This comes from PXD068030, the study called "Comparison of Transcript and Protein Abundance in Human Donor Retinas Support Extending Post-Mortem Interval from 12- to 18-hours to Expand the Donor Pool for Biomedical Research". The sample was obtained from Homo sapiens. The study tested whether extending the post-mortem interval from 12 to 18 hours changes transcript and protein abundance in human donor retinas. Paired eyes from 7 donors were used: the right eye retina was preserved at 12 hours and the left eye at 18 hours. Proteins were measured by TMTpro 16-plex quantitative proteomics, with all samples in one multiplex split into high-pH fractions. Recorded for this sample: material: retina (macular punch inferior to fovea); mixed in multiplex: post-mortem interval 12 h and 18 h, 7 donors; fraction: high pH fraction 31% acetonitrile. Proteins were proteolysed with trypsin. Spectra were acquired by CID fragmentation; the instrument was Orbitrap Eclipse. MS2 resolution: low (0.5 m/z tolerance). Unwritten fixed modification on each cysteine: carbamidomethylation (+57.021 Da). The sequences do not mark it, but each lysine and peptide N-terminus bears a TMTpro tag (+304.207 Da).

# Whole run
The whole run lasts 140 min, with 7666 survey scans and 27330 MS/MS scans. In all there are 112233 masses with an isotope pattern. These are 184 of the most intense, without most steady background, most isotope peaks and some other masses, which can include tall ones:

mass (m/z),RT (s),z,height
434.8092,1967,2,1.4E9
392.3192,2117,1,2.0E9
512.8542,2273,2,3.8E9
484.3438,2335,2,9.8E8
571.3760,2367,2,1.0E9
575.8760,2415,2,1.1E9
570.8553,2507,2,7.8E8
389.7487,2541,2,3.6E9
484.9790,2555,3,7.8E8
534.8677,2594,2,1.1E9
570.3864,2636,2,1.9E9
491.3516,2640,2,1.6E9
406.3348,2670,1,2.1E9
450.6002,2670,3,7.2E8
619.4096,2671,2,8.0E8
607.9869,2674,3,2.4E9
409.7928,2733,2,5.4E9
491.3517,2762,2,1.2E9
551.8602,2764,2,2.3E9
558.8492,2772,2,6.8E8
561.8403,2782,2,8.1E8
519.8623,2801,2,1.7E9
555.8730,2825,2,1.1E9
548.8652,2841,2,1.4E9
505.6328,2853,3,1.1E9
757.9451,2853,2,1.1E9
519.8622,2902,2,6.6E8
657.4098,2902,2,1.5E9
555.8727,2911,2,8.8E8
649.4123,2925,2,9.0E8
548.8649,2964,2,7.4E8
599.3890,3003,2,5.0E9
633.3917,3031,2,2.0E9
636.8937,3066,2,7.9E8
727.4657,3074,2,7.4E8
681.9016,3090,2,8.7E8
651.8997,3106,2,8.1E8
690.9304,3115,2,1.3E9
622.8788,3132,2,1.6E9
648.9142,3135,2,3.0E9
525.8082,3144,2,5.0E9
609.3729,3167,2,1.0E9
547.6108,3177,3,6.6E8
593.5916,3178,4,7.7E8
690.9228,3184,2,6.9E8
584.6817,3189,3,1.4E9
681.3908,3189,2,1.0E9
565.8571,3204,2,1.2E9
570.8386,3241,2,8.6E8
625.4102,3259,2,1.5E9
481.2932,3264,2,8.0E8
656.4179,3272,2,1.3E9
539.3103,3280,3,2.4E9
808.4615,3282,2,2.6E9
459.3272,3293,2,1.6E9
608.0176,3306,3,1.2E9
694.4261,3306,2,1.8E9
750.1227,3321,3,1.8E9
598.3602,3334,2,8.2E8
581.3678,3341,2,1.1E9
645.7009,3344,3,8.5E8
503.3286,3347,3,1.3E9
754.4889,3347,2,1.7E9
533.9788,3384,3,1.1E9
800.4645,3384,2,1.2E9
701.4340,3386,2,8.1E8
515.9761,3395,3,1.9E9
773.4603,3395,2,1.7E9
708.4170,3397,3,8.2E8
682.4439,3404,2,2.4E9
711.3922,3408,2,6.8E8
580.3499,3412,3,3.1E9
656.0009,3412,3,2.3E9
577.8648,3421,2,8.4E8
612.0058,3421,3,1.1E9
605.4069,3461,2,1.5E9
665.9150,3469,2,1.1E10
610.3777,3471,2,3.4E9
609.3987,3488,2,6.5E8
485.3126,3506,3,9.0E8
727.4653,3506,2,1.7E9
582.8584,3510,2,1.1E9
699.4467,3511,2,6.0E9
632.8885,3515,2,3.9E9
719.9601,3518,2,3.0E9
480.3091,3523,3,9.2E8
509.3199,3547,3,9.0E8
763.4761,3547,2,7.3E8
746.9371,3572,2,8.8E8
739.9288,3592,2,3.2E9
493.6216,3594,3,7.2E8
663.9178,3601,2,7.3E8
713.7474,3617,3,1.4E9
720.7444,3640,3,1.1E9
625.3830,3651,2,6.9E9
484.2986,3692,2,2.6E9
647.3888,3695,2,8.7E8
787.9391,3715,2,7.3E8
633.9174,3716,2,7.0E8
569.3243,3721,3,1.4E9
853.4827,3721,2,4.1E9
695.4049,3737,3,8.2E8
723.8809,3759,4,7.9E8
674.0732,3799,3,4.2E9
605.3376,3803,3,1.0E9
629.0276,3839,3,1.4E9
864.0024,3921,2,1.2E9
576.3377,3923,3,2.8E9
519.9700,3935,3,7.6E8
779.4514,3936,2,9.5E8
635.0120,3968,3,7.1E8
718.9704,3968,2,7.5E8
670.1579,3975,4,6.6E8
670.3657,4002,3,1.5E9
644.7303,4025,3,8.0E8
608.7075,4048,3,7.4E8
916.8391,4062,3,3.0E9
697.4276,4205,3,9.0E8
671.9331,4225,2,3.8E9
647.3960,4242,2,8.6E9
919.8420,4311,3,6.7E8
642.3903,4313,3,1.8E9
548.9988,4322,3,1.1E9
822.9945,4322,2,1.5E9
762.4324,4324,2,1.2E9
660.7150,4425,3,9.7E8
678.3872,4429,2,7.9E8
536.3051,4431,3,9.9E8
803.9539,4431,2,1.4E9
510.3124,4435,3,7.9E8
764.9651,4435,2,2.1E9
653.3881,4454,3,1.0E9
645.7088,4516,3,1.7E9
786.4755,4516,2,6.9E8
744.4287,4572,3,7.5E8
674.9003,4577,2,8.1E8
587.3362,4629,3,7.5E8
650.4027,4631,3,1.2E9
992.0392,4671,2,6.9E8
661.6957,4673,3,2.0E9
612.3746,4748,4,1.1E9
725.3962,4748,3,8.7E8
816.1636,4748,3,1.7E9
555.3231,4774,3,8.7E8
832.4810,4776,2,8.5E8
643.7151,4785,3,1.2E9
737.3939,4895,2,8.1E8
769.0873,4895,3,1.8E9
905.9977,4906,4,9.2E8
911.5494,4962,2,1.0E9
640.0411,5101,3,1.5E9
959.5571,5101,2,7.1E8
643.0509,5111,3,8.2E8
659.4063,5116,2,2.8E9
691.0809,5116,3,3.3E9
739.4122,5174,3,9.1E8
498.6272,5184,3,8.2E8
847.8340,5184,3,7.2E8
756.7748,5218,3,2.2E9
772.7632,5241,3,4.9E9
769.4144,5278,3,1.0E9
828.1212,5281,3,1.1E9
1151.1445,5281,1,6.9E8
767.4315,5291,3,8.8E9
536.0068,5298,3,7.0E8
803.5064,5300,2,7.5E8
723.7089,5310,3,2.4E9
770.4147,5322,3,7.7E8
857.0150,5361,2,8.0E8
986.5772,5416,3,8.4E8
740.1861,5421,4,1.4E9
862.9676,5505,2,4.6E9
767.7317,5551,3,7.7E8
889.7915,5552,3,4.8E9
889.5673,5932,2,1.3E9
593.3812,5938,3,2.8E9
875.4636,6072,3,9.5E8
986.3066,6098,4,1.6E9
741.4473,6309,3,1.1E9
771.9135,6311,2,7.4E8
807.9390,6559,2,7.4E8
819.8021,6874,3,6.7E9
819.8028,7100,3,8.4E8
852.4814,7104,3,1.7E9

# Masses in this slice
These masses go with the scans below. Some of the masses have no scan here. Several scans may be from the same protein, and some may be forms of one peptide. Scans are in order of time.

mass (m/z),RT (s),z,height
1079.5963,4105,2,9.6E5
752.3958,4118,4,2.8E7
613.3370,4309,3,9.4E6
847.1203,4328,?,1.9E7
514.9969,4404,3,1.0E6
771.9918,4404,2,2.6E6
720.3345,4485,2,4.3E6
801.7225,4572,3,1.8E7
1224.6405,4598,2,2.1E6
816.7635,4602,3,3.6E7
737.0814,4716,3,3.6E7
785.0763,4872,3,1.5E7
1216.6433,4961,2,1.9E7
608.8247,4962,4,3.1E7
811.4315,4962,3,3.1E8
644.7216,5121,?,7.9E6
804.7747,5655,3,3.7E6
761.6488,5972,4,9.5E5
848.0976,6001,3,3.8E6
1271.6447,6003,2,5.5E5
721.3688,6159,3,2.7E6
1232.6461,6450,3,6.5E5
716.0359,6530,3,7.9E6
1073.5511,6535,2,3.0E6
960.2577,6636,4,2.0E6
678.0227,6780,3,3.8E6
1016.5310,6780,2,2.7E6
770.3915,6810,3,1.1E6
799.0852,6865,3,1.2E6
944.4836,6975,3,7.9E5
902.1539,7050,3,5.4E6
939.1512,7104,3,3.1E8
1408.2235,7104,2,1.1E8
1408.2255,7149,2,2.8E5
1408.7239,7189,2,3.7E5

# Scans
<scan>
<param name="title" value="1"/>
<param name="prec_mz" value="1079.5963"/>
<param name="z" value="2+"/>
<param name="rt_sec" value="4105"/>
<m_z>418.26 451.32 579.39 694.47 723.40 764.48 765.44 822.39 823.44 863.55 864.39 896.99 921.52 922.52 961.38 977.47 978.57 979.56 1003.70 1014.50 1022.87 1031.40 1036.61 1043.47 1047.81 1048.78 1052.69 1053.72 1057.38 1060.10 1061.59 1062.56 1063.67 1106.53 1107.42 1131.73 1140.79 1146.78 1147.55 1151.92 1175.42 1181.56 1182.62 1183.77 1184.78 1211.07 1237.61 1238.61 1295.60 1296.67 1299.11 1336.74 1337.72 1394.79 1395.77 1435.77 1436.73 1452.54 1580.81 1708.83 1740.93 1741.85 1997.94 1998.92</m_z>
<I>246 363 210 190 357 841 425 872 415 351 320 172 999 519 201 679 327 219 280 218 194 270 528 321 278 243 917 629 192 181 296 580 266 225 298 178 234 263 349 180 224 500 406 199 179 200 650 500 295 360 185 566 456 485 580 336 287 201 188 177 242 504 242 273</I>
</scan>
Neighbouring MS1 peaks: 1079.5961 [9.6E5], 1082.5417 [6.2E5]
What each peak is: {"y1": 451.32, "y2": 579.39, "y4": 764.48, "y5": 863.55, "y6": 977.47, "y7": 1106.53, "y8": 1237.61, "y9": 1336.74, "y10": 1435.77, "y13": 1740.93, "b1": 418.26, "b4": 723.40, "b5": 822.39, "b6": 921.52, "b7": 1052.69, "b8": 1181.56, "b9": 1295.60, "b10": 1394.79, "y4 iso1": 765.44, "b5 iso1": 823.44, "b6 iso1": 922.52, "y6 iso1": 978.57, "b7 iso1": 1053.72, "b8 iso1": 1182.62, "y8 iso1": 1238.61, "y9 iso1": 1337.72, "y10 iso1": 1436.73}
Best match: ISSMVVMENVGQQK [0.99]
Source protein: ATP-dependent DNA helicase Q1 (RECQL, P46063)

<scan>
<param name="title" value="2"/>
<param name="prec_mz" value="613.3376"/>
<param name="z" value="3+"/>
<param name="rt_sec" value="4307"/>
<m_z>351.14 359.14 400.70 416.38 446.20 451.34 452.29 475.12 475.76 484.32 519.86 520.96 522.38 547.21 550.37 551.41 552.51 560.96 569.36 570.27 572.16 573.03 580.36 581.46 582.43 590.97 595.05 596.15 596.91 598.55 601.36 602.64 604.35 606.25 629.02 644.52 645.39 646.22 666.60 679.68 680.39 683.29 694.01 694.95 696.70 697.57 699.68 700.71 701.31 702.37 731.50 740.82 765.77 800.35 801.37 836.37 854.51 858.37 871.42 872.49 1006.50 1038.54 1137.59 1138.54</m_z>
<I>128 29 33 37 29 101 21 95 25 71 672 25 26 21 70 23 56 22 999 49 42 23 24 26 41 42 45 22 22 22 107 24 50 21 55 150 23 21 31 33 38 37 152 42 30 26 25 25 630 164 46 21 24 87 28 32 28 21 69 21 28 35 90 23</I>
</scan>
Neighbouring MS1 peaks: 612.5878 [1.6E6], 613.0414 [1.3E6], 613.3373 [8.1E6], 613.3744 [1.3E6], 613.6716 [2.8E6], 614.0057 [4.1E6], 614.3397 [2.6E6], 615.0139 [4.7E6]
What each peak is: {"y3": 359.14, "y4": 446.20, "y5": 547.21, "y6": 604.35, "y7": 701.31, "y7++": 351.14, "y8": 800.35, "y8++": 400.70, "y9": 871.42, "b3": 680.39, "b5": 854.51, "b7": 1038.54, "b7++": 519.86, "b8": 1137.59, "b8++": 569.36, "y13-H2O++": 644.52, "b5-H2O": 836.37, "y7 iso1": 702.37, "y8 iso1": 801.37, "y9 iso1": 872.49, "b8 iso1": 1138.54}
Best match: IDFSSIAVPGTSSPR [0.99]
Source protein: Protein DDI1 homolog 2 (DDI2, Q5TDH0)

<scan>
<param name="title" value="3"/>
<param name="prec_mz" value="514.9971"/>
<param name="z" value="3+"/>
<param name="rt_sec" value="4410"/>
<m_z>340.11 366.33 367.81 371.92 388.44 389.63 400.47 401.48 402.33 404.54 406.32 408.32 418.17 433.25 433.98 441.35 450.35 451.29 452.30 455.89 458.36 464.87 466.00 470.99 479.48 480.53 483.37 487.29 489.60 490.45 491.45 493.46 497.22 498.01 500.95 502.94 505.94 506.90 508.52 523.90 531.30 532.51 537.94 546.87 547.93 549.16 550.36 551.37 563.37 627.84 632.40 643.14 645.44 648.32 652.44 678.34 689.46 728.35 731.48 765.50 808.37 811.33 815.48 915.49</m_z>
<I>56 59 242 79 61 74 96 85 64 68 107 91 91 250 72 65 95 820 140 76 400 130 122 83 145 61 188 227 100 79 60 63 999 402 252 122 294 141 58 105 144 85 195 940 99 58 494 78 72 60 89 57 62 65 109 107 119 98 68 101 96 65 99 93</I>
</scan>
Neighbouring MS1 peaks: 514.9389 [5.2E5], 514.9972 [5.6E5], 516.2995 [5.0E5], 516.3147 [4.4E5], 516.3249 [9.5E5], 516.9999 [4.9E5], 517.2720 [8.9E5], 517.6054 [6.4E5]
What each peak is: {"y1": 451.29, "y2": 550.36, "y7++": 563.37, "b1": 418.17, "b2": 531.30, "b3": 678.34, "b6++": 497.22, "b7++": 546.87, "b7-H2O++": 537.94, "y5++ or y1-H2O": 433.25, "y1 iso1": 452.30, "y2 iso1": 551.37}
Best match: ILM[+15.9949]TLTVK [0.95]
Source protein: 1-phosphatidylinositol 4,5-bisphosphate phosphodiesterase gamma-2 (PLCG2, P16885)

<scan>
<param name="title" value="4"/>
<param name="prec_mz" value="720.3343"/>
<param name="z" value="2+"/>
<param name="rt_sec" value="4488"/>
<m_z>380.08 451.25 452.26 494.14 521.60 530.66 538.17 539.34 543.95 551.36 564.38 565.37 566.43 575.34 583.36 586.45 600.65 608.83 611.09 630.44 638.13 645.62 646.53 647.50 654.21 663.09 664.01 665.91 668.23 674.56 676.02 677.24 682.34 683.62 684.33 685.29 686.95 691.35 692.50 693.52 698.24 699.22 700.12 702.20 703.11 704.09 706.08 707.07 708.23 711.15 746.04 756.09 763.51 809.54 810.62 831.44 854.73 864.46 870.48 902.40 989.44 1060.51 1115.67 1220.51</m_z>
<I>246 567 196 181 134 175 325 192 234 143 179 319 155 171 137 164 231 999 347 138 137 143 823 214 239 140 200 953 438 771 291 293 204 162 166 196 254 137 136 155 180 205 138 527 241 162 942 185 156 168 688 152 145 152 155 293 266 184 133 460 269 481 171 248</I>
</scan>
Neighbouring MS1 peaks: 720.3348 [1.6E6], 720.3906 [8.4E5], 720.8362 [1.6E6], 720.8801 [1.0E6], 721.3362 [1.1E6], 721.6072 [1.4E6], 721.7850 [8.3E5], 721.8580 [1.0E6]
What each peak is: {"y3": 380.08, "y4": 451.25, "y5": 538.17, "b1": 452.26, "b2": 583.36, "b3": 684.33, "b4": 831.44, "b5": 902.40, "b6": 989.44, "b7": 1060.51, "b8": 1220.51, "b2-H2O": 565.37, "precursor-H2O++": 711.15, "b2-H2O iso1": 566.43}
Best match: FMTFASACSN [0.99]
Source protein: WD repeat-containing protein 82 (WDR82, Q6UXN9)

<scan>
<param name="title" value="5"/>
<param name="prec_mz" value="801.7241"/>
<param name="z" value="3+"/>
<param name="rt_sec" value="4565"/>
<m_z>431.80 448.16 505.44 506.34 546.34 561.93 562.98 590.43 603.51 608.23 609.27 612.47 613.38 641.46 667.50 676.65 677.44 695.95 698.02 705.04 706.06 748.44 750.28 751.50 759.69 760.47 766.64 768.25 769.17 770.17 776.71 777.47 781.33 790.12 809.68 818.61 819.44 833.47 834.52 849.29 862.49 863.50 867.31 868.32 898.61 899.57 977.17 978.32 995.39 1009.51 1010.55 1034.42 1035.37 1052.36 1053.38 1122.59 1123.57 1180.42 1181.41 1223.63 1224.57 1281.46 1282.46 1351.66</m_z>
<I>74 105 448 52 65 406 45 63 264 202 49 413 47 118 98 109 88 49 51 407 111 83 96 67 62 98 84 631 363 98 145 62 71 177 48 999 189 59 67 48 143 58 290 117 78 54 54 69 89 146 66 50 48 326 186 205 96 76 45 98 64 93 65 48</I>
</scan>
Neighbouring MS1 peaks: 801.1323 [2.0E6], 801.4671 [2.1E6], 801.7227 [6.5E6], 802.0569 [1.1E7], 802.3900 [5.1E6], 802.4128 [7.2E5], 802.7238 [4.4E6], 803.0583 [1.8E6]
What each peak is: {"y4": 448.16, "y5": 608.23, "y6": 768.25, "y7": 867.31, "y8": 995.39, "y9": 1052.36, "y10": 1180.42, "y11": 1281.46, "y11++": 641.46, "y12++": 698.02, "b3": 546.34, "b5": 748.44, "b6": 862.49, "b7": 1009.51, "b7++": 505.44, "b8": 1122.59, "b8++": 561.93, "b9": 1223.63, "b9++": 612.47, "b10": 1351.66, "b10++": 676.65, "b11++": 705.04, "b13++": 818.61, "b14++": 898.61, "y6-H2O": 750.28, "y7-H2O": 849.29, "y9-H2O": 1034.42, "b9-H2O++": 603.51, "b10-H2O++": 667.50, "b11-H2O++": 695.95, "y5 iso1": 609.27, "y6 iso1": 769.17, "b6 iso1": 863.50, "y7 iso1": 868.32, "b7 iso1": 1010.55, "y9 iso1": 1053.38, "b8 iso1": 1123.57, "y10 iso1": 1181.41, "b9 iso1": 1224.57, "y11 iso1": 1282.46}
Best match: GALMANFLTQGQVCCN[+0.9840]GTR [0.95]
Source protein: 4-trimethylaminobutyraldehyde dehydrogenase (ALDH9A1, P49189)

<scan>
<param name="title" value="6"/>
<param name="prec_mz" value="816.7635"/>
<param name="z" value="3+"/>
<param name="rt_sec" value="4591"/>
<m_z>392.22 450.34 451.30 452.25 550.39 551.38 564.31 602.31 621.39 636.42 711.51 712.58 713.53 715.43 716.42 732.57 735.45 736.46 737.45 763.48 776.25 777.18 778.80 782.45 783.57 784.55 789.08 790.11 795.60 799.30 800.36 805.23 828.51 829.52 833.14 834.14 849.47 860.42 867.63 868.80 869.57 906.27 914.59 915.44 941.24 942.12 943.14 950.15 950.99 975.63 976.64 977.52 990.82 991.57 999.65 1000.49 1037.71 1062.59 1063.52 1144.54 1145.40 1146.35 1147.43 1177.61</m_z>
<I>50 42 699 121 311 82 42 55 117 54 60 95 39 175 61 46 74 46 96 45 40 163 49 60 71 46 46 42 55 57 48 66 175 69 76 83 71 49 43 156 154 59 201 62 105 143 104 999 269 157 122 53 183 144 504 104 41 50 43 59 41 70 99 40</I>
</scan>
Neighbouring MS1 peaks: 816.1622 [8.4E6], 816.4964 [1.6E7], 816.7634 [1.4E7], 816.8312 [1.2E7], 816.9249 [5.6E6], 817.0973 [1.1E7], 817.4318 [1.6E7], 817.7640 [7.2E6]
What each peak is: {"y1": 451.30, "y2": 550.39, "y3": 621.39, "y4": 735.45, "y5": 849.47, "y8++": 636.42, "y10++": 737.45, "y12++": 867.63, "b1": 392.22, "b3": 602.31, "b4": 715.43, "b5": 828.51, "b6": 975.63, "b7": 1062.59, "b8": 1177.61, "b13++": 914.59, "b14++": 950.15, "b15++": 999.65, "y1 iso1": 452.25, "y2 iso1": 551.38, "b4 iso1": 716.42, "y4 iso1": 736.46, "b5 iso1": 829.52, "b6 iso1": 976.64}
Best match: SPLIIFSDCDM[+15.9949]NNAVK [0.99]
Source protein: 4-trimethylaminobutyraldehyde dehydrogenase (ALDH9A1, P49189)

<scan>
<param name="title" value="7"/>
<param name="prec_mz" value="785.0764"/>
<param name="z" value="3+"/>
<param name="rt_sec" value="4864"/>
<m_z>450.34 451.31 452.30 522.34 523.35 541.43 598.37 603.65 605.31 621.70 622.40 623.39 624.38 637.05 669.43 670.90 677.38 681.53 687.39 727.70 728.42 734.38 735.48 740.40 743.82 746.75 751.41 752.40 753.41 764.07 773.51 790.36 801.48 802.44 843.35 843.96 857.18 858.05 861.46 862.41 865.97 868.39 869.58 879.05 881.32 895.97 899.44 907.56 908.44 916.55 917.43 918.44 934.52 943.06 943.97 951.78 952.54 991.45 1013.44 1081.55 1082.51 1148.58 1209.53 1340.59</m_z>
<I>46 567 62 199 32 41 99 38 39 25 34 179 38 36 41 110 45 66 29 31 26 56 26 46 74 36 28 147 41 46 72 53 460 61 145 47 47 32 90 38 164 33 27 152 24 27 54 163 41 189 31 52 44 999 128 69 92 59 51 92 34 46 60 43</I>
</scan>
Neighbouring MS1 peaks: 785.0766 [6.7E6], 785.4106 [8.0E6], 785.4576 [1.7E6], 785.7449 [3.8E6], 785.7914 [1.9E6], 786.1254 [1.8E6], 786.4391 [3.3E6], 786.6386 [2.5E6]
What each peak is: {"y1": 451.31, "y2": 522.34, "y3": 623.39, "y4": 752.40, "y5": 899.44, "b3": 677.38, "b4": 790.36, "b5": 861.46, "b6": 918.44, "b7": 1081.55, "b8": 1209.53, "b9": 1340.59, "b9++": 670.90, "b11++": 801.48, "b12++": 865.97, "b13++": 916.55, "y4-H2O": 734.38, "b13-H2O++": 907.56, "b14-H2O++": 943.06, "y1 iso1": 452.30, "y2 iso1": 523.35, "y3 iso1": 624.38, "y4 iso1": 753.41, "b5 iso1": 862.41, "b7 iso1": 1082.51}
Best match: EGWLAGYQMNFETAK [0.99]
Source protein: Non-selective voltage-gated ion channel VDAC1 (VDAC1, P21796)

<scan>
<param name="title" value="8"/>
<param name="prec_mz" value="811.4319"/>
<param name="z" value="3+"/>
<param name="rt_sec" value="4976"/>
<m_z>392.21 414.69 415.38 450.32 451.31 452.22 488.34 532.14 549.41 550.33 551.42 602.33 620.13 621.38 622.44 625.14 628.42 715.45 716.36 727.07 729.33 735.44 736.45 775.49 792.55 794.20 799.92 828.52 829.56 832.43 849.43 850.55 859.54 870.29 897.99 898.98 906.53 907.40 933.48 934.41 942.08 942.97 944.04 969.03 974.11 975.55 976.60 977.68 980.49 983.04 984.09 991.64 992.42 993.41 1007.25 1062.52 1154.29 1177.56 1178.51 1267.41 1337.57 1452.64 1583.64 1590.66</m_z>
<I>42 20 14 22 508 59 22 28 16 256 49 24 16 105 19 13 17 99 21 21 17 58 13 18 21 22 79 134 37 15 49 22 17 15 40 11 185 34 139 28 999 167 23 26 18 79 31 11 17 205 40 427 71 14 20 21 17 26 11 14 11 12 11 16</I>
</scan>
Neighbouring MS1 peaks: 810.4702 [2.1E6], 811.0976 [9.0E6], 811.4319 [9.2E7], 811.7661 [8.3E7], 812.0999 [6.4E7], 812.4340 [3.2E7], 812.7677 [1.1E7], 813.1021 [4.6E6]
Relative to scan 6, this peptide measures about 15.99 Da lighter. Recurring here: that scan's b6, b7, b8, y1, y2, y3, y4 and y5. Shifted by that mass, divided by the ion's charge: that scan's b13++ to 906.53, b14++ to 942.08, b15++ to 991.64.
What each peak is: {"y1": 451.31, "y2": 550.33, "y3": 621.38, "y4": 735.44, "y5": 849.43, "b1": 392.21, "b3": 602.33, "b4": 715.45, "b5": 828.52, "b6": 975.55, "b7": 1062.52, "b8": 1177.56, "b10++": 727.07, "b11++": 792.55, "b13++": 906.53, "b14++": 942.08, "b15++": 991.64, "y1 iso1": 452.22, "y2 iso1": 551.42, "y3 iso1": 622.44, "b4 iso1": 716.36, "y4 iso1": 736.45, "b5 iso1": 829.56, "y5 iso1": 850.55, "b6 iso1": 976.60, "b8 iso1": 1178.51}
Best match: SPLIIFSDCDMNNAVK [0.99]
Source protein: 4-trimethylaminobutyraldehyde dehydrogenase (ALDH9A1, P49189)

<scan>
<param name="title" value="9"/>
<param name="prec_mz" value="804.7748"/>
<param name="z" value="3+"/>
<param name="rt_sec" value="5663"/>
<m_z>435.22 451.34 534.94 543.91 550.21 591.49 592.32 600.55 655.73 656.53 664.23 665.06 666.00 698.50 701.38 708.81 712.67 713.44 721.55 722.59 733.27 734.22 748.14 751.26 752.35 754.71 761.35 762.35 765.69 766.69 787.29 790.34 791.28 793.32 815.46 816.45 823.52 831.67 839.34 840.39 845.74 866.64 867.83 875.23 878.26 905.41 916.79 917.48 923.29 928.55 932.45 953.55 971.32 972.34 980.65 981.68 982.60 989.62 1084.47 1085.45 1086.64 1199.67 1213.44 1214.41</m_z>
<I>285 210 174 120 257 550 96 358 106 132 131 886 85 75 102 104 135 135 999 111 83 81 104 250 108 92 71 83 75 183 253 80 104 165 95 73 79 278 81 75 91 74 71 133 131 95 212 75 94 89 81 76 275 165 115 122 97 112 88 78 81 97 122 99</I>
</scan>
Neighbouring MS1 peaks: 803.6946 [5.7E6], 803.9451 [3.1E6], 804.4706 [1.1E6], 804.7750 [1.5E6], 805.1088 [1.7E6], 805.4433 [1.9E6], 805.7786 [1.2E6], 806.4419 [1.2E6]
What each peak is: {"y3": 435.22, "y4": 550.21, "y5": 664.23, "y6": 751.26, "y8": 971.32, "y9": 1084.47, "y10": 1213.44, "b4": 701.38, "b5": 815.46, "b6": 928.55, "b8": 1086.64, "b9": 1199.67, "b9++": 600.55, "b10++": 665.06, "b11++": 721.55, "b13++": 831.67, "b14++": 875.23, "b15++": 932.45, "b16++": 989.62, "y6-H2O": 733.27, "y7-NH3": 791.28, "b9-H2O++": 591.49, "b16-H2O++": 980.65, "y14-H2O++ or y7-H2O": 790.34, "y6 iso1": 752.35, "y8 iso1": 972.34, "y10 iso1": 1214.41}
Best match: AVLLNLGTIELYGSNDPYR [0.99]
Source protein: Syntaxin-binding protein 5 (STXBP5, Q5T5C0)

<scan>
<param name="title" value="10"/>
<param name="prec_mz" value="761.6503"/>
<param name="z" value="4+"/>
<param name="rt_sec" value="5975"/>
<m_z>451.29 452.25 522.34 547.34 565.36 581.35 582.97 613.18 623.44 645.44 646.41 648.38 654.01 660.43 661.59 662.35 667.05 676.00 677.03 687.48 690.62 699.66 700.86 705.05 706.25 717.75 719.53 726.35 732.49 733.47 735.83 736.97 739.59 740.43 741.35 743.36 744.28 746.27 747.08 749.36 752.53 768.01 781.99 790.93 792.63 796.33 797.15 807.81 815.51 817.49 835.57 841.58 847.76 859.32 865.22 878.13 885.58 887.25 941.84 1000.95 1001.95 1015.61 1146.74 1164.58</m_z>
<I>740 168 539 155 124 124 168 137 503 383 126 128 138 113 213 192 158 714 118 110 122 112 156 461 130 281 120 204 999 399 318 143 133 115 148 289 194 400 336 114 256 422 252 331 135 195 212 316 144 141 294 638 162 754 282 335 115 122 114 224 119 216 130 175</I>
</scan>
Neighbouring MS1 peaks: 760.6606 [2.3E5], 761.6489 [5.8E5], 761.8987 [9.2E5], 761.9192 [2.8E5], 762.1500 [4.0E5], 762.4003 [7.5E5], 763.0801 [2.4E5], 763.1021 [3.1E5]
Compared with scan 7, this peptide measures about 690.36 Da heavier. Recurring here: scan 7's y1, y2, y3 and y4. Shifted by that mass, divided by the ion's charge: scan 7's b9++ to 1015.61 (b16++ here).
What each peak is: {"y1": 451.29, "y2": 522.34, "y3": 623.44, "y4": 752.53, "y7++": 581.35, "y11++": 790.93, "y12++": 847.76, "b4": 645.44, "b6": 815.51, "b9": 1164.58, "b11++": 732.49, "b12++": 768.01, "b14++": 878.13, "b16++": 1015.61, "b18++ or b9-H2O": 1146.74, "y1 iso1": 452.25, "b4 iso1": 646.41}
Best match: GALVLGYEGWLAGYQM[+15.9949]N[+0.9840]FETAK [0.80]
Source protein: Non-selective voltage-gated ion channel VDAC1 (VDAC1, P21796), if the peptide is right

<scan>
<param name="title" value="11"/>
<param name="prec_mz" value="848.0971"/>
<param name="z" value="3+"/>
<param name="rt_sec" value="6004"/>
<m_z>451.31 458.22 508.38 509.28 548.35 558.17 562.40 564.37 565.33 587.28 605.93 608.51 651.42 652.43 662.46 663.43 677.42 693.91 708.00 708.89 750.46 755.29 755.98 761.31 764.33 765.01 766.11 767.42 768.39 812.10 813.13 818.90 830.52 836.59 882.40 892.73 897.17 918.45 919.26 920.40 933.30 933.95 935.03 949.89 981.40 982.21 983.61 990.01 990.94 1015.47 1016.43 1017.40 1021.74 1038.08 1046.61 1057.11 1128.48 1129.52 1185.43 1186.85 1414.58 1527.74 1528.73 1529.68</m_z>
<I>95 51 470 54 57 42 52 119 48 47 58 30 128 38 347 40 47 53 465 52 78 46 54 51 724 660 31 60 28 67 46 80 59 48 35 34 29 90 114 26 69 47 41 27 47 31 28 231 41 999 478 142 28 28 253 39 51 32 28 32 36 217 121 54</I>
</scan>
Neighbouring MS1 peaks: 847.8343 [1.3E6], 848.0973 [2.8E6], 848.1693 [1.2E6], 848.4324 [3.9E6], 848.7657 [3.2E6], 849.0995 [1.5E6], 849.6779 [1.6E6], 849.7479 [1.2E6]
What each peak is: {"y3": 458.22, "y4": 587.28, "y7": 918.45, "y8": 1015.47, "y8++": 508.38, "y9": 1128.48, "b4": 767.42, "b5": 882.40, "b6": 983.61, "b9++": 651.42, "b10++": 708.00, "b11": 1527.74, "b11++": 764.33, "b4 iso1": 768.39, "y8 iso1": 1016.43, "y9 iso1": 1129.52, "b11 iso1": 1528.73}
Best match: MAFLDTTGCLIPPAYEPWR [0.99]
Source protein: Syntaxin-binding protein 5 (STXBP5, Q5T5C0)

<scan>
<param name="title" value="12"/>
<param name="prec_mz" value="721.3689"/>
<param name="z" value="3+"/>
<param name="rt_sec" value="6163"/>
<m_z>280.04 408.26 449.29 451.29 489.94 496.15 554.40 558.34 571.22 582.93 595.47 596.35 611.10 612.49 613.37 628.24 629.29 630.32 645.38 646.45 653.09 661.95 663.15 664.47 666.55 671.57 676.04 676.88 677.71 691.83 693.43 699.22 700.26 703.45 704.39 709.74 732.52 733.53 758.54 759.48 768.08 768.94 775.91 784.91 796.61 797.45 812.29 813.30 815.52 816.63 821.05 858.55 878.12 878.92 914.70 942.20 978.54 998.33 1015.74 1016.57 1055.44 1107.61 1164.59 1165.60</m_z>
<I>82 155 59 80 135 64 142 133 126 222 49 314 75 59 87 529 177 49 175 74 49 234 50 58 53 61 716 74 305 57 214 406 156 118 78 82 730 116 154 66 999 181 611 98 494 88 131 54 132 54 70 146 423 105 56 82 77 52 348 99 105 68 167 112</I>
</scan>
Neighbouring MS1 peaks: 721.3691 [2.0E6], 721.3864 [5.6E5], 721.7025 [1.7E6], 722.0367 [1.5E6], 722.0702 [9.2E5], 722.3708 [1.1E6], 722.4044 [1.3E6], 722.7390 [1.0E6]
What each peak is: {"y2": 280.04, "y4": 571.22, "y5": 628.24, "y6": 699.22, "y7": 812.29, "y8": 998.33, "y9": 1055.44, "b4": 645.38, "b5": 758.54, "b6": 815.52, "b7": 978.54, "b7++": 489.94, "b8": 1107.61, "b8++": 554.40, "b9": 1164.59, "b9++": 582.93, "b10++": 676.04, "b11++": 732.52, "b12++": 768.08, "b13++": 796.61, "b14++": 878.12, "b15++": 942.20, "b16++": 1015.74, "y5-NH3": 611.10, "y3 or b6++": 408.26, "y5 iso1": 629.29, "b4 iso1": 646.45, "y6 iso1": 700.26, "b5 iso1": 759.48, "y7 iso1": 813.30, "b6 iso1": 816.63, "b9 iso1": 1165.60}
Best match: GALVLGYEGWLAGYQM[+15.9949]N [0.99]
Source protein: Non-selective voltage-gated ion channel VDAC1 (VDAC1, P21796)

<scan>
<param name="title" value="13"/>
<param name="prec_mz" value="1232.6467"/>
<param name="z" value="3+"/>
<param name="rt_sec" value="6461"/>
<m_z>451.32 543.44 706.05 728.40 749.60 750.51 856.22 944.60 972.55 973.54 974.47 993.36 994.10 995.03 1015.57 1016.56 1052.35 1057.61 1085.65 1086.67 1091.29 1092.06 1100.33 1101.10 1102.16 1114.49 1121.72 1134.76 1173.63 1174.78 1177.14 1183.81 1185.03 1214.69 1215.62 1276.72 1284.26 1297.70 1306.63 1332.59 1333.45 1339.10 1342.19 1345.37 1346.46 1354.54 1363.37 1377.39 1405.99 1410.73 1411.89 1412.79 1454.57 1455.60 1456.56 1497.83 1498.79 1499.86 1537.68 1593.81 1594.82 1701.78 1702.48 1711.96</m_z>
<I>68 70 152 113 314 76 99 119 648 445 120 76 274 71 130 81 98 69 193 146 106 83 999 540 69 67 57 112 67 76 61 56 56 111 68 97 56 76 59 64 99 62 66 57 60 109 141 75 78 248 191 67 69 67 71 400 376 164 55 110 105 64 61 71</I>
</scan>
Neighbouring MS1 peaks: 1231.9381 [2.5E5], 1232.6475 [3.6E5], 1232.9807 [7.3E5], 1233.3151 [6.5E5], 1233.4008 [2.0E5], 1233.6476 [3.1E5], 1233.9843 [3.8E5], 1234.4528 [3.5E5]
What each peak is: {"y1": 451.32, "y4": 728.40, "y6": 972.55, "y7": 1085.65, "y7++": 543.44, "y8": 1214.69, "y10": 1410.73, "y10++": 706.05, "y11": 1497.83, "y11++": 749.60, "y13++": 856.22, "y16++": 1052.35, "b6": 944.60, "b7": 1015.57, "b12": 1593.81, "b17++": 1100.33, "b17-H2O++": 1091.29, "b18-H2O++": 1134.76, "y6 iso1": 973.54, "b7 iso1": 1016.56, "y7 iso1": 1086.67, "y8 iso1": 1215.62, "y10 iso1": 1411.89, "y11 iso1": 1498.79, "b12 iso1": 1594.82}
Best match: VVAELQAGTCFINN[+0.9840]YNVSPVELPFGGYK [0.35] / VVAELQAGTCFINNYN[+0.9840]VSPVELPFGGYK [0.30] / VVAELQAGTCFIN[+0.9840]NYNVSPVELPFGGYK [0.25]
Localization is not certain.
Source protein: 4-trimethylaminobutyraldehyde dehydrogenase (ALDH9A1, P49189)

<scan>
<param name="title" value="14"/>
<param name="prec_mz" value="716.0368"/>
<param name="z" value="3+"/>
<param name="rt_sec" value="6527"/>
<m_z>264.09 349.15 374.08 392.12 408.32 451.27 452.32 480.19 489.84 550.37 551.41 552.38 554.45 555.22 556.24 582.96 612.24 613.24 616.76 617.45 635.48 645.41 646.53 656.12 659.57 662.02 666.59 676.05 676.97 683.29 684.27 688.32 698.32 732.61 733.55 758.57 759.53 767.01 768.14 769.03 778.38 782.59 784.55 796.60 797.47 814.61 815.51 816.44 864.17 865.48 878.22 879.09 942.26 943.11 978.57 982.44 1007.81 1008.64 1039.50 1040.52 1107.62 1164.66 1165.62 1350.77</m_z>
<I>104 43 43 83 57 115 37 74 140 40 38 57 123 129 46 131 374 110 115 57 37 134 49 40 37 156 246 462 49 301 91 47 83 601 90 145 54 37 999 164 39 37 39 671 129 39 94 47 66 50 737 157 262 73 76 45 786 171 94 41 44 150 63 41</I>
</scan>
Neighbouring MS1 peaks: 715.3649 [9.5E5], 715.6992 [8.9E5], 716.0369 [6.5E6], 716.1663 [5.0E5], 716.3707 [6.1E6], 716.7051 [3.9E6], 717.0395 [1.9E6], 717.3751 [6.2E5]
Against scan 12, this peptide measures about 16.00 Da lighter. The peaks in common include that scan's b9, b9++, b10++, b11++, b12++, b13++, b14++ and b15++. Shifted by that mass, divided by the ion's charge: that scan's b16++ to 1007.81, y2 to 264.09, y4 to 555.22, y5 to 612.24, y6 to 683.29.
What each peak is: {"y2": 264.09, "y3": 392.12, "y4": 555.22, "y5": 612.24, "y6": 683.29, "y8": 982.44, "y9": 1039.50, "b4": 645.41, "b5": 758.57, "b6": 815.51, "b7": 978.57, "b7++": 489.84, "b8": 1107.62, "b8++": 554.45, "b9": 1164.66, "b9++": 582.96, "b10": 1350.77, "b10++": 676.05, "b11++": 732.61, "b12++": 768.14, "b13++": 796.60, "b14++": 878.22, "b15++": 942.26, "b16++": 1007.81, "y3-H2O": 374.08, "y7-H2O": 778.38, "a4": 617.45, "y4 iso1": 556.24, "y5 iso1": 613.24, "b4 iso1": 646.53, "y6 iso1": 684.27, "b5 iso1": 759.53, "b6 iso1": 816.44, "y9 iso1": 1040.52, "b9 iso1": 1165.62}
Best match: GALVLGYEGWLAGYQMN [0.99]
Source protein: Non-selective voltage-gated ion channel VDAC1 (VDAC1, P21796)

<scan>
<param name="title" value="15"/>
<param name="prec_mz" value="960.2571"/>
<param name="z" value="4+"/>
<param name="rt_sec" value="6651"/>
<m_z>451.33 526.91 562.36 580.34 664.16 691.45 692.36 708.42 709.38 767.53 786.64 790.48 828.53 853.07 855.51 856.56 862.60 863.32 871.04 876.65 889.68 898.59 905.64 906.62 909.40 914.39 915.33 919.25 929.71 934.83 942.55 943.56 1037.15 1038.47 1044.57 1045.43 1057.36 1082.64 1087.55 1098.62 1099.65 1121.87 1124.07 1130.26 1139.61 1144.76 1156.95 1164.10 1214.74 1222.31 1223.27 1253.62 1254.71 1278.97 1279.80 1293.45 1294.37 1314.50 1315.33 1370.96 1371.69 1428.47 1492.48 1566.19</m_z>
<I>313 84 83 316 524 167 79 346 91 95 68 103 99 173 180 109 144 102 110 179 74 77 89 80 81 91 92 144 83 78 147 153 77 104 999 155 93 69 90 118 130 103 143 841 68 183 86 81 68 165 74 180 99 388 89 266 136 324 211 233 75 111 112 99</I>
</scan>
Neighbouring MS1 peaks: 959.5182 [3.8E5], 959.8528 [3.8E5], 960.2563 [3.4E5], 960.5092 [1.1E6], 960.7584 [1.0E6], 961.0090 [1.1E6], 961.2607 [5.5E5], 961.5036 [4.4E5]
What each peak is: {"y1": 451.33, "y2": 580.34, "y3": 708.42, "y4": 855.51, "y6": 1098.62, "y17++": 1144.76, "y20++": 1293.45, "y20+++": 862.60, "y22+++": 929.71, "b3": 691.45, "b4": 790.48, "b5": 905.64, "b6++": 526.91, "b7": 1139.61, "b8": 1253.62, "b18++": 1156.95, "b19++": 1222.31, "b20++": 1278.97, "b21++": 1314.50, "b22++": 1370.96, "b23++": 1428.47, "b24++": 1492.48, "y2-H2O": 562.36, "b3 iso1": 692.36, "y3 iso1": 709.38, "y4 iso1": 856.56, "b8 iso1": 1254.71}
Best match: CLIVDFSNPEAPLEIHTAMLALDQFQEK [0.99]
Source protein: Ubiquitin-like modifier-activating enzyme 6 (UBA6, A0AVT1)

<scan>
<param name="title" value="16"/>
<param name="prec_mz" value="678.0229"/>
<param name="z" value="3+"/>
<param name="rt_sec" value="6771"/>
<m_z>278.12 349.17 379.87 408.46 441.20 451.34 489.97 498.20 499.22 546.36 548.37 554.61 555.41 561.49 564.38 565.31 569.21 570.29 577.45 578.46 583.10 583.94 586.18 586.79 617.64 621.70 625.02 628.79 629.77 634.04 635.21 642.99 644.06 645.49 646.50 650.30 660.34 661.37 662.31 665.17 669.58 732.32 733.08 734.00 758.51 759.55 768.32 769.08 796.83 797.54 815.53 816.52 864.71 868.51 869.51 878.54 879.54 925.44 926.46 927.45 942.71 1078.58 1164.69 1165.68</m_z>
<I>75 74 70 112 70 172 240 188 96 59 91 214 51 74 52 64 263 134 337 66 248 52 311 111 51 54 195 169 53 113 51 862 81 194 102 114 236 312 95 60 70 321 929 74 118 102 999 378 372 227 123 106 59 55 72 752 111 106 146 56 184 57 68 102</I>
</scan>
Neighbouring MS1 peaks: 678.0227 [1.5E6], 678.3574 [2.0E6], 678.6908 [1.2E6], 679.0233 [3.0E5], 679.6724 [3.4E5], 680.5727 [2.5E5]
Relative to scan 14, this peptide measures about 114.04 Da lighter. Recurring here: scan 14's b6, b7++, b8++, b9, b9++, b11++, b12++ and b13++. Shifted by that mass: that scan's y3 to 278.12 (y2 here), y4 to 441.20 (y3 here), y5 to 498.20 (y4 here), y6 to 569.21 (y5 here), y8 to 868.51 (y7 here).
What each peak is: {"y2": 278.12, "y3": 441.20, "y4": 498.20, "y5": 569.21, "y7": 868.51, "y8": 925.44, "b3": 546.36, "b4": 645.49, "b5": 758.51, "b6": 815.53, "b6++": 408.46, "b7++": 489.97, "b8++": 554.61, "b9": 1164.69, "b9++": 583.10, "b11++": 732.32, "b12++": 768.32, "b13++": 796.83, "b6-H2O": 797.54, "b4 iso1": 646.50}
Best match: GALVLGYEGWLAGYQM [0.90]
Source protein: Non-selective voltage-gated ion channel VDAC1 (VDAC1, P21796)

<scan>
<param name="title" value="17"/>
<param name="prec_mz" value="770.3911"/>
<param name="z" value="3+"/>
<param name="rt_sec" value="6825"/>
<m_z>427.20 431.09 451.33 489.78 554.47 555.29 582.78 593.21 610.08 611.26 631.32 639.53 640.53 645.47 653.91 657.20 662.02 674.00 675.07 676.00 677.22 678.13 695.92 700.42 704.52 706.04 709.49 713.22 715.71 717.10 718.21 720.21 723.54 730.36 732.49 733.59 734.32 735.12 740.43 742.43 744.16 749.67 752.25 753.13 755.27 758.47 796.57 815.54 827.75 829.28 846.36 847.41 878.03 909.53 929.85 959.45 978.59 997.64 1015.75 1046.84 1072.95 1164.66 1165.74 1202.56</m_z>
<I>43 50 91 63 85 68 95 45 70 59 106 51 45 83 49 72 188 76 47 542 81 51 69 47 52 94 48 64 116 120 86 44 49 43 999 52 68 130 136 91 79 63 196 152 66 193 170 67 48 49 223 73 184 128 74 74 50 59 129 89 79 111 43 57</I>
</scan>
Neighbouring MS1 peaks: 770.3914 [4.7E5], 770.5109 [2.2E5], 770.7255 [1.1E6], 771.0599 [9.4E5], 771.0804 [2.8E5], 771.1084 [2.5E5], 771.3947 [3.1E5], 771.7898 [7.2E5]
Relative to scan 12, the neutral mass is about 147.07 Da heavier. Recurring here: that scan's b8++, b9, b9++, b10++, b11++, b13++, b14++ and b16++. Shifted by that mass: that scan's y2 to 427.20 (y3 here), y6 to 846.36 (y7 here), y7 to 959.45 (y8 here), y9 to 1202.56 (y10 here).
What each peak is: {"y3": 427.20, "y7": 846.36, "y8": 959.45, "y10": 1202.56, "b4": 645.47, "b5": 758.47, "b6": 815.54, "b7": 978.59, "b8++": 554.47, "b9": 1164.66, "b9++": 582.78, "b10++": 676.00, "b11++": 732.49, "b13++": 796.57, "b14++": 878.03, "b16++": 1015.75, "y7-NH3": 829.28, "b5-H2O": 740.43, "y7 iso1": 847.41, "b9 iso1": 1165.74}
Best match: GALVLGYEGWLAGYQM[+15.9949]NF [0.90]
Source protein: Non-selective voltage-gated ion channel VDAC1 (VDAC1, P21796)

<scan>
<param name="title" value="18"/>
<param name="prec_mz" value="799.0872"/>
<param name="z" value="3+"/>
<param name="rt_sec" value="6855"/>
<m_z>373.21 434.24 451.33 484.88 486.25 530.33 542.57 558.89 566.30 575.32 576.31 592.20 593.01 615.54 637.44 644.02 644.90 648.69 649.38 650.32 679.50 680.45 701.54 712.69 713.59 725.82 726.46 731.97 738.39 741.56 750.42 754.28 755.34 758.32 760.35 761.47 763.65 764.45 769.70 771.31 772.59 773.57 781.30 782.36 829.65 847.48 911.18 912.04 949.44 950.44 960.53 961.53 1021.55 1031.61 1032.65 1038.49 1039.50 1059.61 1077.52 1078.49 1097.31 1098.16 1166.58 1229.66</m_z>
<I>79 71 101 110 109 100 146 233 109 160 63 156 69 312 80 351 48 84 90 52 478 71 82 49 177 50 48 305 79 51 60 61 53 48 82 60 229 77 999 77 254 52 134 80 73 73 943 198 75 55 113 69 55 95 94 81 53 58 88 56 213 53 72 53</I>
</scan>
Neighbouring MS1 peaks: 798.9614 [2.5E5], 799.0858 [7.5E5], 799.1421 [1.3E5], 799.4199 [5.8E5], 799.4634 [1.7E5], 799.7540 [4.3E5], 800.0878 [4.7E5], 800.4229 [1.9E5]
What each peak is: {"y5": 575.32, "y6": 738.39, "y8": 1038.49, "y10": 1166.58, "b1": 434.24, "b4": 701.54, "b6": 960.53, "b7": 1059.61, "b7++": 530.33, "b8++": 558.89, "b9": 1229.66, "b9++": 615.54, "b10++": 644.02, "b11++": 679.50, "b12++": 772.59, "b13++": 829.65, "b14++": 911.18, "b17++": 1097.31, "y8-NH3": 1021.55, "b12-H2O++": 763.65, "a7": 1031.61, "y5 iso1": 576.31, "b6 iso1": 961.53, "y8 iso1": 1039.50}
Best match: EPLGVCVGIGAWNYPFQIA [0.90]
Source protein: 4-trimethylaminobutyraldehyde dehydrogenase (ALDH9A1, P49189)

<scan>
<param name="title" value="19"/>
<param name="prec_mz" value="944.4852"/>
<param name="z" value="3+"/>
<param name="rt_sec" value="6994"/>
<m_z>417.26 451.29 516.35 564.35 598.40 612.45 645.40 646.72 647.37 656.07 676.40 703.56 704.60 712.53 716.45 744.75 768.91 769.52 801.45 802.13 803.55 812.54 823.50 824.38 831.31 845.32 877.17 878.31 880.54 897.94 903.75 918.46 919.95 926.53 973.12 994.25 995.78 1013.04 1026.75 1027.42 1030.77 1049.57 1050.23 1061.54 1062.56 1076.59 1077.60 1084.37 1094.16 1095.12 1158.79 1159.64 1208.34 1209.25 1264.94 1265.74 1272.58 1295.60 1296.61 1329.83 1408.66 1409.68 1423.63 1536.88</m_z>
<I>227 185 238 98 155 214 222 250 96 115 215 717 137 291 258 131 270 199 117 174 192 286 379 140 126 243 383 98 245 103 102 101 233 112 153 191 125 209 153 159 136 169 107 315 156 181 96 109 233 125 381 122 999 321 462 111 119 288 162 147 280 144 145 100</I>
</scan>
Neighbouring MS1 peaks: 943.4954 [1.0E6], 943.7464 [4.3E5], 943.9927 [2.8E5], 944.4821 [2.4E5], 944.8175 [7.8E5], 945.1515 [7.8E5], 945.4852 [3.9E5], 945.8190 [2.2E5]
What each peak is: {"y3": 417.26, "y4": 516.35, "y5": 645.40, "y6": 716.45, "y7": 845.32, "y9": 1061.54, "y11": 1295.60, "y12": 1408.66, "b3": 676.40, "b4": 823.50, "b5": 880.54, "b7": 1076.59, "b10": 1423.63, "b11": 1536.88, "b11++": 768.91, "b12++": 812.54, "b15++": 994.25, "b17++": 1094.16, "b18++": 1158.79, "b19++": 1208.34, "b20++": 1264.94, "b12-H2O++": 803.55, "b13-H2O++": 877.17, "b16-H2O++": 1049.57, "b4 iso1": 824.38, "y9 iso1": 1062.56, "b7 iso1": 1077.60, "y11 iso1": 1296.61, "y12 iso1": 1409.68}
Best match: EEIFGPVM[+15.9949]SILSFDTEAEVLER [0.99]
Source protein: 4-trimethylaminobutyraldehyde dehydrogenase (ALDH9A1, P49189)

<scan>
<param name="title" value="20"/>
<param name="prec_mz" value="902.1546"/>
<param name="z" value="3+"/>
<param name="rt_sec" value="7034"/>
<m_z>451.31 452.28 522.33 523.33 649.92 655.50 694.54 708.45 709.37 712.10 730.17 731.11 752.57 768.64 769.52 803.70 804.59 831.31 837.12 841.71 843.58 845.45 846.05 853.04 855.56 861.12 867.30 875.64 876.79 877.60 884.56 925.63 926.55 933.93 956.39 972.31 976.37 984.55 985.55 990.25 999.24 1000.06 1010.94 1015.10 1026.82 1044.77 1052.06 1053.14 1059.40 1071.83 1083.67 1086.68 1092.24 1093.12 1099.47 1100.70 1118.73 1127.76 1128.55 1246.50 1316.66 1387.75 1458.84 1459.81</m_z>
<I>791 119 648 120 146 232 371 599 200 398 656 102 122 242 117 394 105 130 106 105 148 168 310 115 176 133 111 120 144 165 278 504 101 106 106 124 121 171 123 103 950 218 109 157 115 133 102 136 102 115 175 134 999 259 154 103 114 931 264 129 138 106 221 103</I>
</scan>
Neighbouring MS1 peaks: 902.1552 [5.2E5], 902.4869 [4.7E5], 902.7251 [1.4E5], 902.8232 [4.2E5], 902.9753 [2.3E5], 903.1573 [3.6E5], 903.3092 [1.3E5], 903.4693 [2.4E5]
What each peak is: {"y1": 451.31, "y2": 522.33, "y3": 708.45, "y4": 855.56, "y5": 984.55, "y6": 1099.47, "y7": 1246.50, "y15++": 1052.06, "b5": 843.58, "b7": 1086.68, "b9": 1316.66, "b10": 1387.75, "b10++": 694.54, "b11": 1458.84, "b11++": 730.17, "b12++": 803.70, "b13++": 861.12, "b14++": 925.63, "b15++": 999.24, "b16++": 1092.24, "b17++": 1127.76, "b9-H2O++": 649.92, "b15-H2O++": 990.25, "b17-H2O++": 1118.73, "y1 iso1": 452.28, "y2 iso1": 523.33, "y3 iso1": 709.37, "y5 iso1": 985.55, "b11 iso1": 1459.81}
Best match: LLAQLNETEAAFDEFWAK [0.99]
Source protein: Guanine nucleotide exchange factor DBS (MCF2L, O15068)

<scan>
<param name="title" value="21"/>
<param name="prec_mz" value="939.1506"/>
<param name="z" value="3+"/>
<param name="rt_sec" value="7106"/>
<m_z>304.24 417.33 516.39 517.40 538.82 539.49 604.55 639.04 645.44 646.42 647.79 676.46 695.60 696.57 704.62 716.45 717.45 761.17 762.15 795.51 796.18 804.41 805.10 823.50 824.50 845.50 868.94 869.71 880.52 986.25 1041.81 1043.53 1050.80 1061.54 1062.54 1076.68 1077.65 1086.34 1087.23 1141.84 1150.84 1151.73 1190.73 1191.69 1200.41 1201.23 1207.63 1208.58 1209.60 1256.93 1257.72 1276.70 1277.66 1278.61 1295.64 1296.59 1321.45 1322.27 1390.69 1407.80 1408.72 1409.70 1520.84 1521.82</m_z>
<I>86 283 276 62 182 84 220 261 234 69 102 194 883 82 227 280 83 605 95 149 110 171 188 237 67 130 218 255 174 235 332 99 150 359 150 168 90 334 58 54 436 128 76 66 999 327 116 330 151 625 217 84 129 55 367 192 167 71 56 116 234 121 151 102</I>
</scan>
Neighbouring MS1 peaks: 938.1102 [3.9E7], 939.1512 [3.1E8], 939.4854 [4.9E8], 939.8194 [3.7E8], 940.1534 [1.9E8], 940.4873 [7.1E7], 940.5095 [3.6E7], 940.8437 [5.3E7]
Against scan 19, this peptide measures about 16.00 Da lighter. The peaks in common include that scan's y3, y4, y5, y6, y7, y9, y11 and y12. Moved by the same mass, divided by the ion's charge: scan 19's b10 to 1407.80, b11 to 1520.84, b11++ to 761.17, b12++ to 804.41, b15++ to 986.25.
What each peak is: {"y2": 304.24, "y3": 417.33, "y4": 516.39, "y5": 645.44, "y6": 716.45, "y7": 845.50, "y9": 1061.54, "y10": 1208.58, "y11": 1295.64, "y12": 1408.72, "y14++": 805.10, "b3": 676.46, "b4": 823.50, "b5": 880.52, "b7": 1076.68, "b7++": 538.82, "b8": 1207.63, "b10": 1407.80, "b11": 1520.84, "b11++": 761.17, "b12++": 804.41, "b15++": 986.25, "b16++": 1050.80, "b17++": 1086.34, "b18++": 1150.84, "b19++": 1200.41, "b20++": 1256.93, "b21++": 1321.45, "y9-H2O": 1043.53, "y12-H2O": 1390.69, "b9-H2O": 1276.70, "b16-H2O++": 1041.81, "b18-H2O++": 1141.84, "b10++ or y12++": 704.62, "a4 or b12-H2O++": 795.51, "y11-H2O or b9-NH3": 1277.66, "y4 iso1": 517.40, "y5 iso1": 646.42, "y6 iso1": 717.45, "b4 iso1": 824.50, "y9 iso1": 1062.54, "b7 iso1": 1077.65, "y10 iso1": 1209.60, "y11 iso1": 1296.59, "y12 iso1": 1409.70}
Best match: EEIFGPVMSILSFDTEAEVLER [0.99]
Source protein: 4-trimethylaminobutyraldehyde dehydrogenase (ALDH9A1, P49189)

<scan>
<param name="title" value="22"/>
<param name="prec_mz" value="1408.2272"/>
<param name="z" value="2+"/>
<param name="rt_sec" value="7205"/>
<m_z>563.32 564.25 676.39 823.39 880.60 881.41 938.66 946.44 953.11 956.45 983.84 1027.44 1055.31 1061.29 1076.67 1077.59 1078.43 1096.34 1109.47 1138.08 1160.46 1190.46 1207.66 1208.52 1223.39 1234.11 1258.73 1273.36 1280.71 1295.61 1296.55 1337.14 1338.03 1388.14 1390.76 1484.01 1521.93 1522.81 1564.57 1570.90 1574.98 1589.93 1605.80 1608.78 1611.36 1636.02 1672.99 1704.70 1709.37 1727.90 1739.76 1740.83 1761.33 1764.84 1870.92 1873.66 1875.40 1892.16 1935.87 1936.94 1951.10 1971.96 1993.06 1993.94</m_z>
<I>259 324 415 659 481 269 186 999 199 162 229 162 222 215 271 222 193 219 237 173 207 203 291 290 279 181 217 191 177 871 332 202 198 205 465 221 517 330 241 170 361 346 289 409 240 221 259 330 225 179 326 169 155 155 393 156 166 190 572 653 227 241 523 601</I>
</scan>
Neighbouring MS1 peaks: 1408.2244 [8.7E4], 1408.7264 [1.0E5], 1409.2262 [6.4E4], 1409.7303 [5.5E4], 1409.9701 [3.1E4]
Same neutral mass as scan 21, at another charge, but 2 min later. Recurring here: scan 21's b3, b4, b5, b7, b8, y9 and y11.
What each peak is: {"y8": 946.44, "y9": 1061.29, "y11": 1295.61, "y13": 1521.93, "y14": 1608.78, "y15": 1739.76, "y17": 1935.87, "y18": 1993.06, "b2": 563.32, "b3": 676.39, "b4": 823.39, "b5": 880.60, "b7": 1076.67, "b8": 1207.66, "b12-H2O": 1589.93, "b5 iso1": 881.41, "b7 iso1": 1077.59, "y11 iso1": 1296.55, "y13 iso1": 1522.81, "y15 iso1": 1740.83, "y17 iso1": 1936.94, "y18 iso1": 1993.94}
Best match: EEIFGPVMSILSFDTEAEVLER [0.99]
Source protein: 4-trimethylaminobutyraldehyde dehydrogenase (ALDH9A1, P49189)

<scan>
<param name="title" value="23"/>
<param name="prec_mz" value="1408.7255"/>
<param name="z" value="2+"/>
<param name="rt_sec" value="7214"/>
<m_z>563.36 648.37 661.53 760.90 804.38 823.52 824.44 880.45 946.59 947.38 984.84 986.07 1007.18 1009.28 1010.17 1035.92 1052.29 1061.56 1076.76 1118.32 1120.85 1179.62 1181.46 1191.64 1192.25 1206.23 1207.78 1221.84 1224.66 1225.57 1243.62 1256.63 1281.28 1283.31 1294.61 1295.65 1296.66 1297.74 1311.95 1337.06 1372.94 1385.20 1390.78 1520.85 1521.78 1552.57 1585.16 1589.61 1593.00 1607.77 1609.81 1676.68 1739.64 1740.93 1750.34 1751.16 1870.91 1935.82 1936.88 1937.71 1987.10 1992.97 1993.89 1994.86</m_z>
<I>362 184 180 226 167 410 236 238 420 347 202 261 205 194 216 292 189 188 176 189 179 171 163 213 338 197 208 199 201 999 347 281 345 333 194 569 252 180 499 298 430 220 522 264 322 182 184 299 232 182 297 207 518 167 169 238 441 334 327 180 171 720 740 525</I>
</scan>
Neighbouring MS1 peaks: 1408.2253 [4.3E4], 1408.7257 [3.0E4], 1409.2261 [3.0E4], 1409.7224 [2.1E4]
What each peak is: {"y8": 946.59, "y9": 1061.56, "y11": 1295.65, "y13": 1521.78, "y17": 1935.82, "y18": 1992.97, "b2": 563.36, "b4": 823.52, "b5": 880.45, "b7": 1076.76, "b8": 1207.78, "b9": 1294.61, "b11": 1520.85, "b12": 1607.77, "a3": 648.37, "a8": 1179.62, "y21++ or y10-NH3": 1191.64, "b4 iso1": 824.44, "y11 iso1": 1296.66, "y17 iso1": 1936.88, "y18 iso1": 1993.89}
Best match: EEIFGPVMSILSFDTEAEVLER at M+1 [0.99]
Source protein: 4-trimethylaminobutyraldehyde dehydrogenase (ALDH9A1, P49189)

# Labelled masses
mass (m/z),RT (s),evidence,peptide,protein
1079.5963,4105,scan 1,ISSMVVMENVGQQK,RECQL
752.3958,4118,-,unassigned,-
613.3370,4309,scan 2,IDFSSIAVPGTSSPR,DDI2
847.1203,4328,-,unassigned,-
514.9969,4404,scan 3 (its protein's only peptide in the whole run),ILM[+15.9949]TLTVK,PLCG2 (rests on one peptide)
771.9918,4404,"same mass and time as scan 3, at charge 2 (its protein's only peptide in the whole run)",ILM[+15.9949]TLTVK,PLCG2 (rests on one peptide)
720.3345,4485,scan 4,FMTFASACSN,WDR82
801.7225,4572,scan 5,GALMANFLTQGQVCCN[+0.9840]GTR,ALDH9A1
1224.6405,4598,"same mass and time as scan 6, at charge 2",SPLIIFSDCDM[+15.9949]NNAVK,ALDH9A1
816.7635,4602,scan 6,SPLIIFSDCDM[+15.9949]NNAVK,ALDH9A1
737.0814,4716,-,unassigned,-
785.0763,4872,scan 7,EGWLAGYQMNFETAK,VDAC1
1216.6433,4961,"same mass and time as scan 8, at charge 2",SPLIIFSDCDMNNAVK,ALDH9A1
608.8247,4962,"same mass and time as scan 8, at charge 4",SPLIIFSDCDMNNAVK,ALDH9A1
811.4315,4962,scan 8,SPLIIFSDCDMNNAVK,ALDH9A1
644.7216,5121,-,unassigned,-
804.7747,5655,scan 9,AVLLNLGTIELYGSNDPYR,STXBP5
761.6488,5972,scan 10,GALVLGYEGWLAGYQM[+15.9949]N[+0.9840]FETAK (uncertain),"VDAC1, if the peptide is right"
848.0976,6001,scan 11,MAFLDTTGCLIPPAYEPWR,STXBP5
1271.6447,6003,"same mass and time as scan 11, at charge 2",MAFLDTTGCLIPPAYEPWR,STXBP5
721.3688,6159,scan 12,GALVLGYEGWLAGYQM[+15.9949]N,VDAC1
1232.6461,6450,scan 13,VVAELQAGTCFINN[+0.9840]YNVSPVELPFGGYK (site uncertain),ALDH9A1
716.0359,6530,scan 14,GALVLGYEGWLAGYQMN,VDAC1
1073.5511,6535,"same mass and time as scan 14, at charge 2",GALVLGYEGWLAGYQMN,VDAC1
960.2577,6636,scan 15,CLIVDFSNPEAPLEIHTAMLALDQFQEK,UBA6
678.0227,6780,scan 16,GALVLGYEGWLAGYQM,VDAC1
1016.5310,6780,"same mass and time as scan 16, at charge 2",GALVLGYEGWLAGYQM,VDAC1
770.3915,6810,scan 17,GALVLGYEGWLAGYQM[+15.9949]NF,VDAC1
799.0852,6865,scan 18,EPLGVCVGIGAWNYPFQIA,ALDH9A1
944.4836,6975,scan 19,EEIFGPVM[+15.9949]SILSFDTEAEVLER,ALDH9A1
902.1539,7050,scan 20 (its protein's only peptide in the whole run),LLAQLNETEAAFDEFWAK,MCF2L (rests on one peptide)
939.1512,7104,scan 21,EEIFGPVMSILSFDTEAEVLER,ALDH9A1
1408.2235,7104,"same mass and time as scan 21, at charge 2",EEIFGPVMSILSFDTEAEVLER,ALDH9A1
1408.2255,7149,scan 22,EEIFGPVMSILSFDTEAEVLER,ALDH9A1
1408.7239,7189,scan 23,EEIFGPVMSILSFDTEAEVLER at M+1,ALDH9A1

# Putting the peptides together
- Scans 5, 6, 8, 13, 18, 19, 21, 22 and 23: 5 peptides of 4-trimethylaminobutyraldehyde dehydrogenase (ALDH9A1, P49189). These scans cover residues 145-163, 259-293, 390-411 and 434-461 of its 494 residues.
- Scans 7, 12, 14, 16 and 17: 4 peptides of Non-selective voltage-gated ion channel VDAC1 (VDAC1, P21796). These scans cover residues 140-161 of its 283 residues. Scan 10 may belong here too.
- Scans 9 and 11: 2 peptides of Syntaxin-binding protein 5 (STXBP5, Q5T5C0). These scans cover residues 661-679 and 861-879 of its 1151 residues.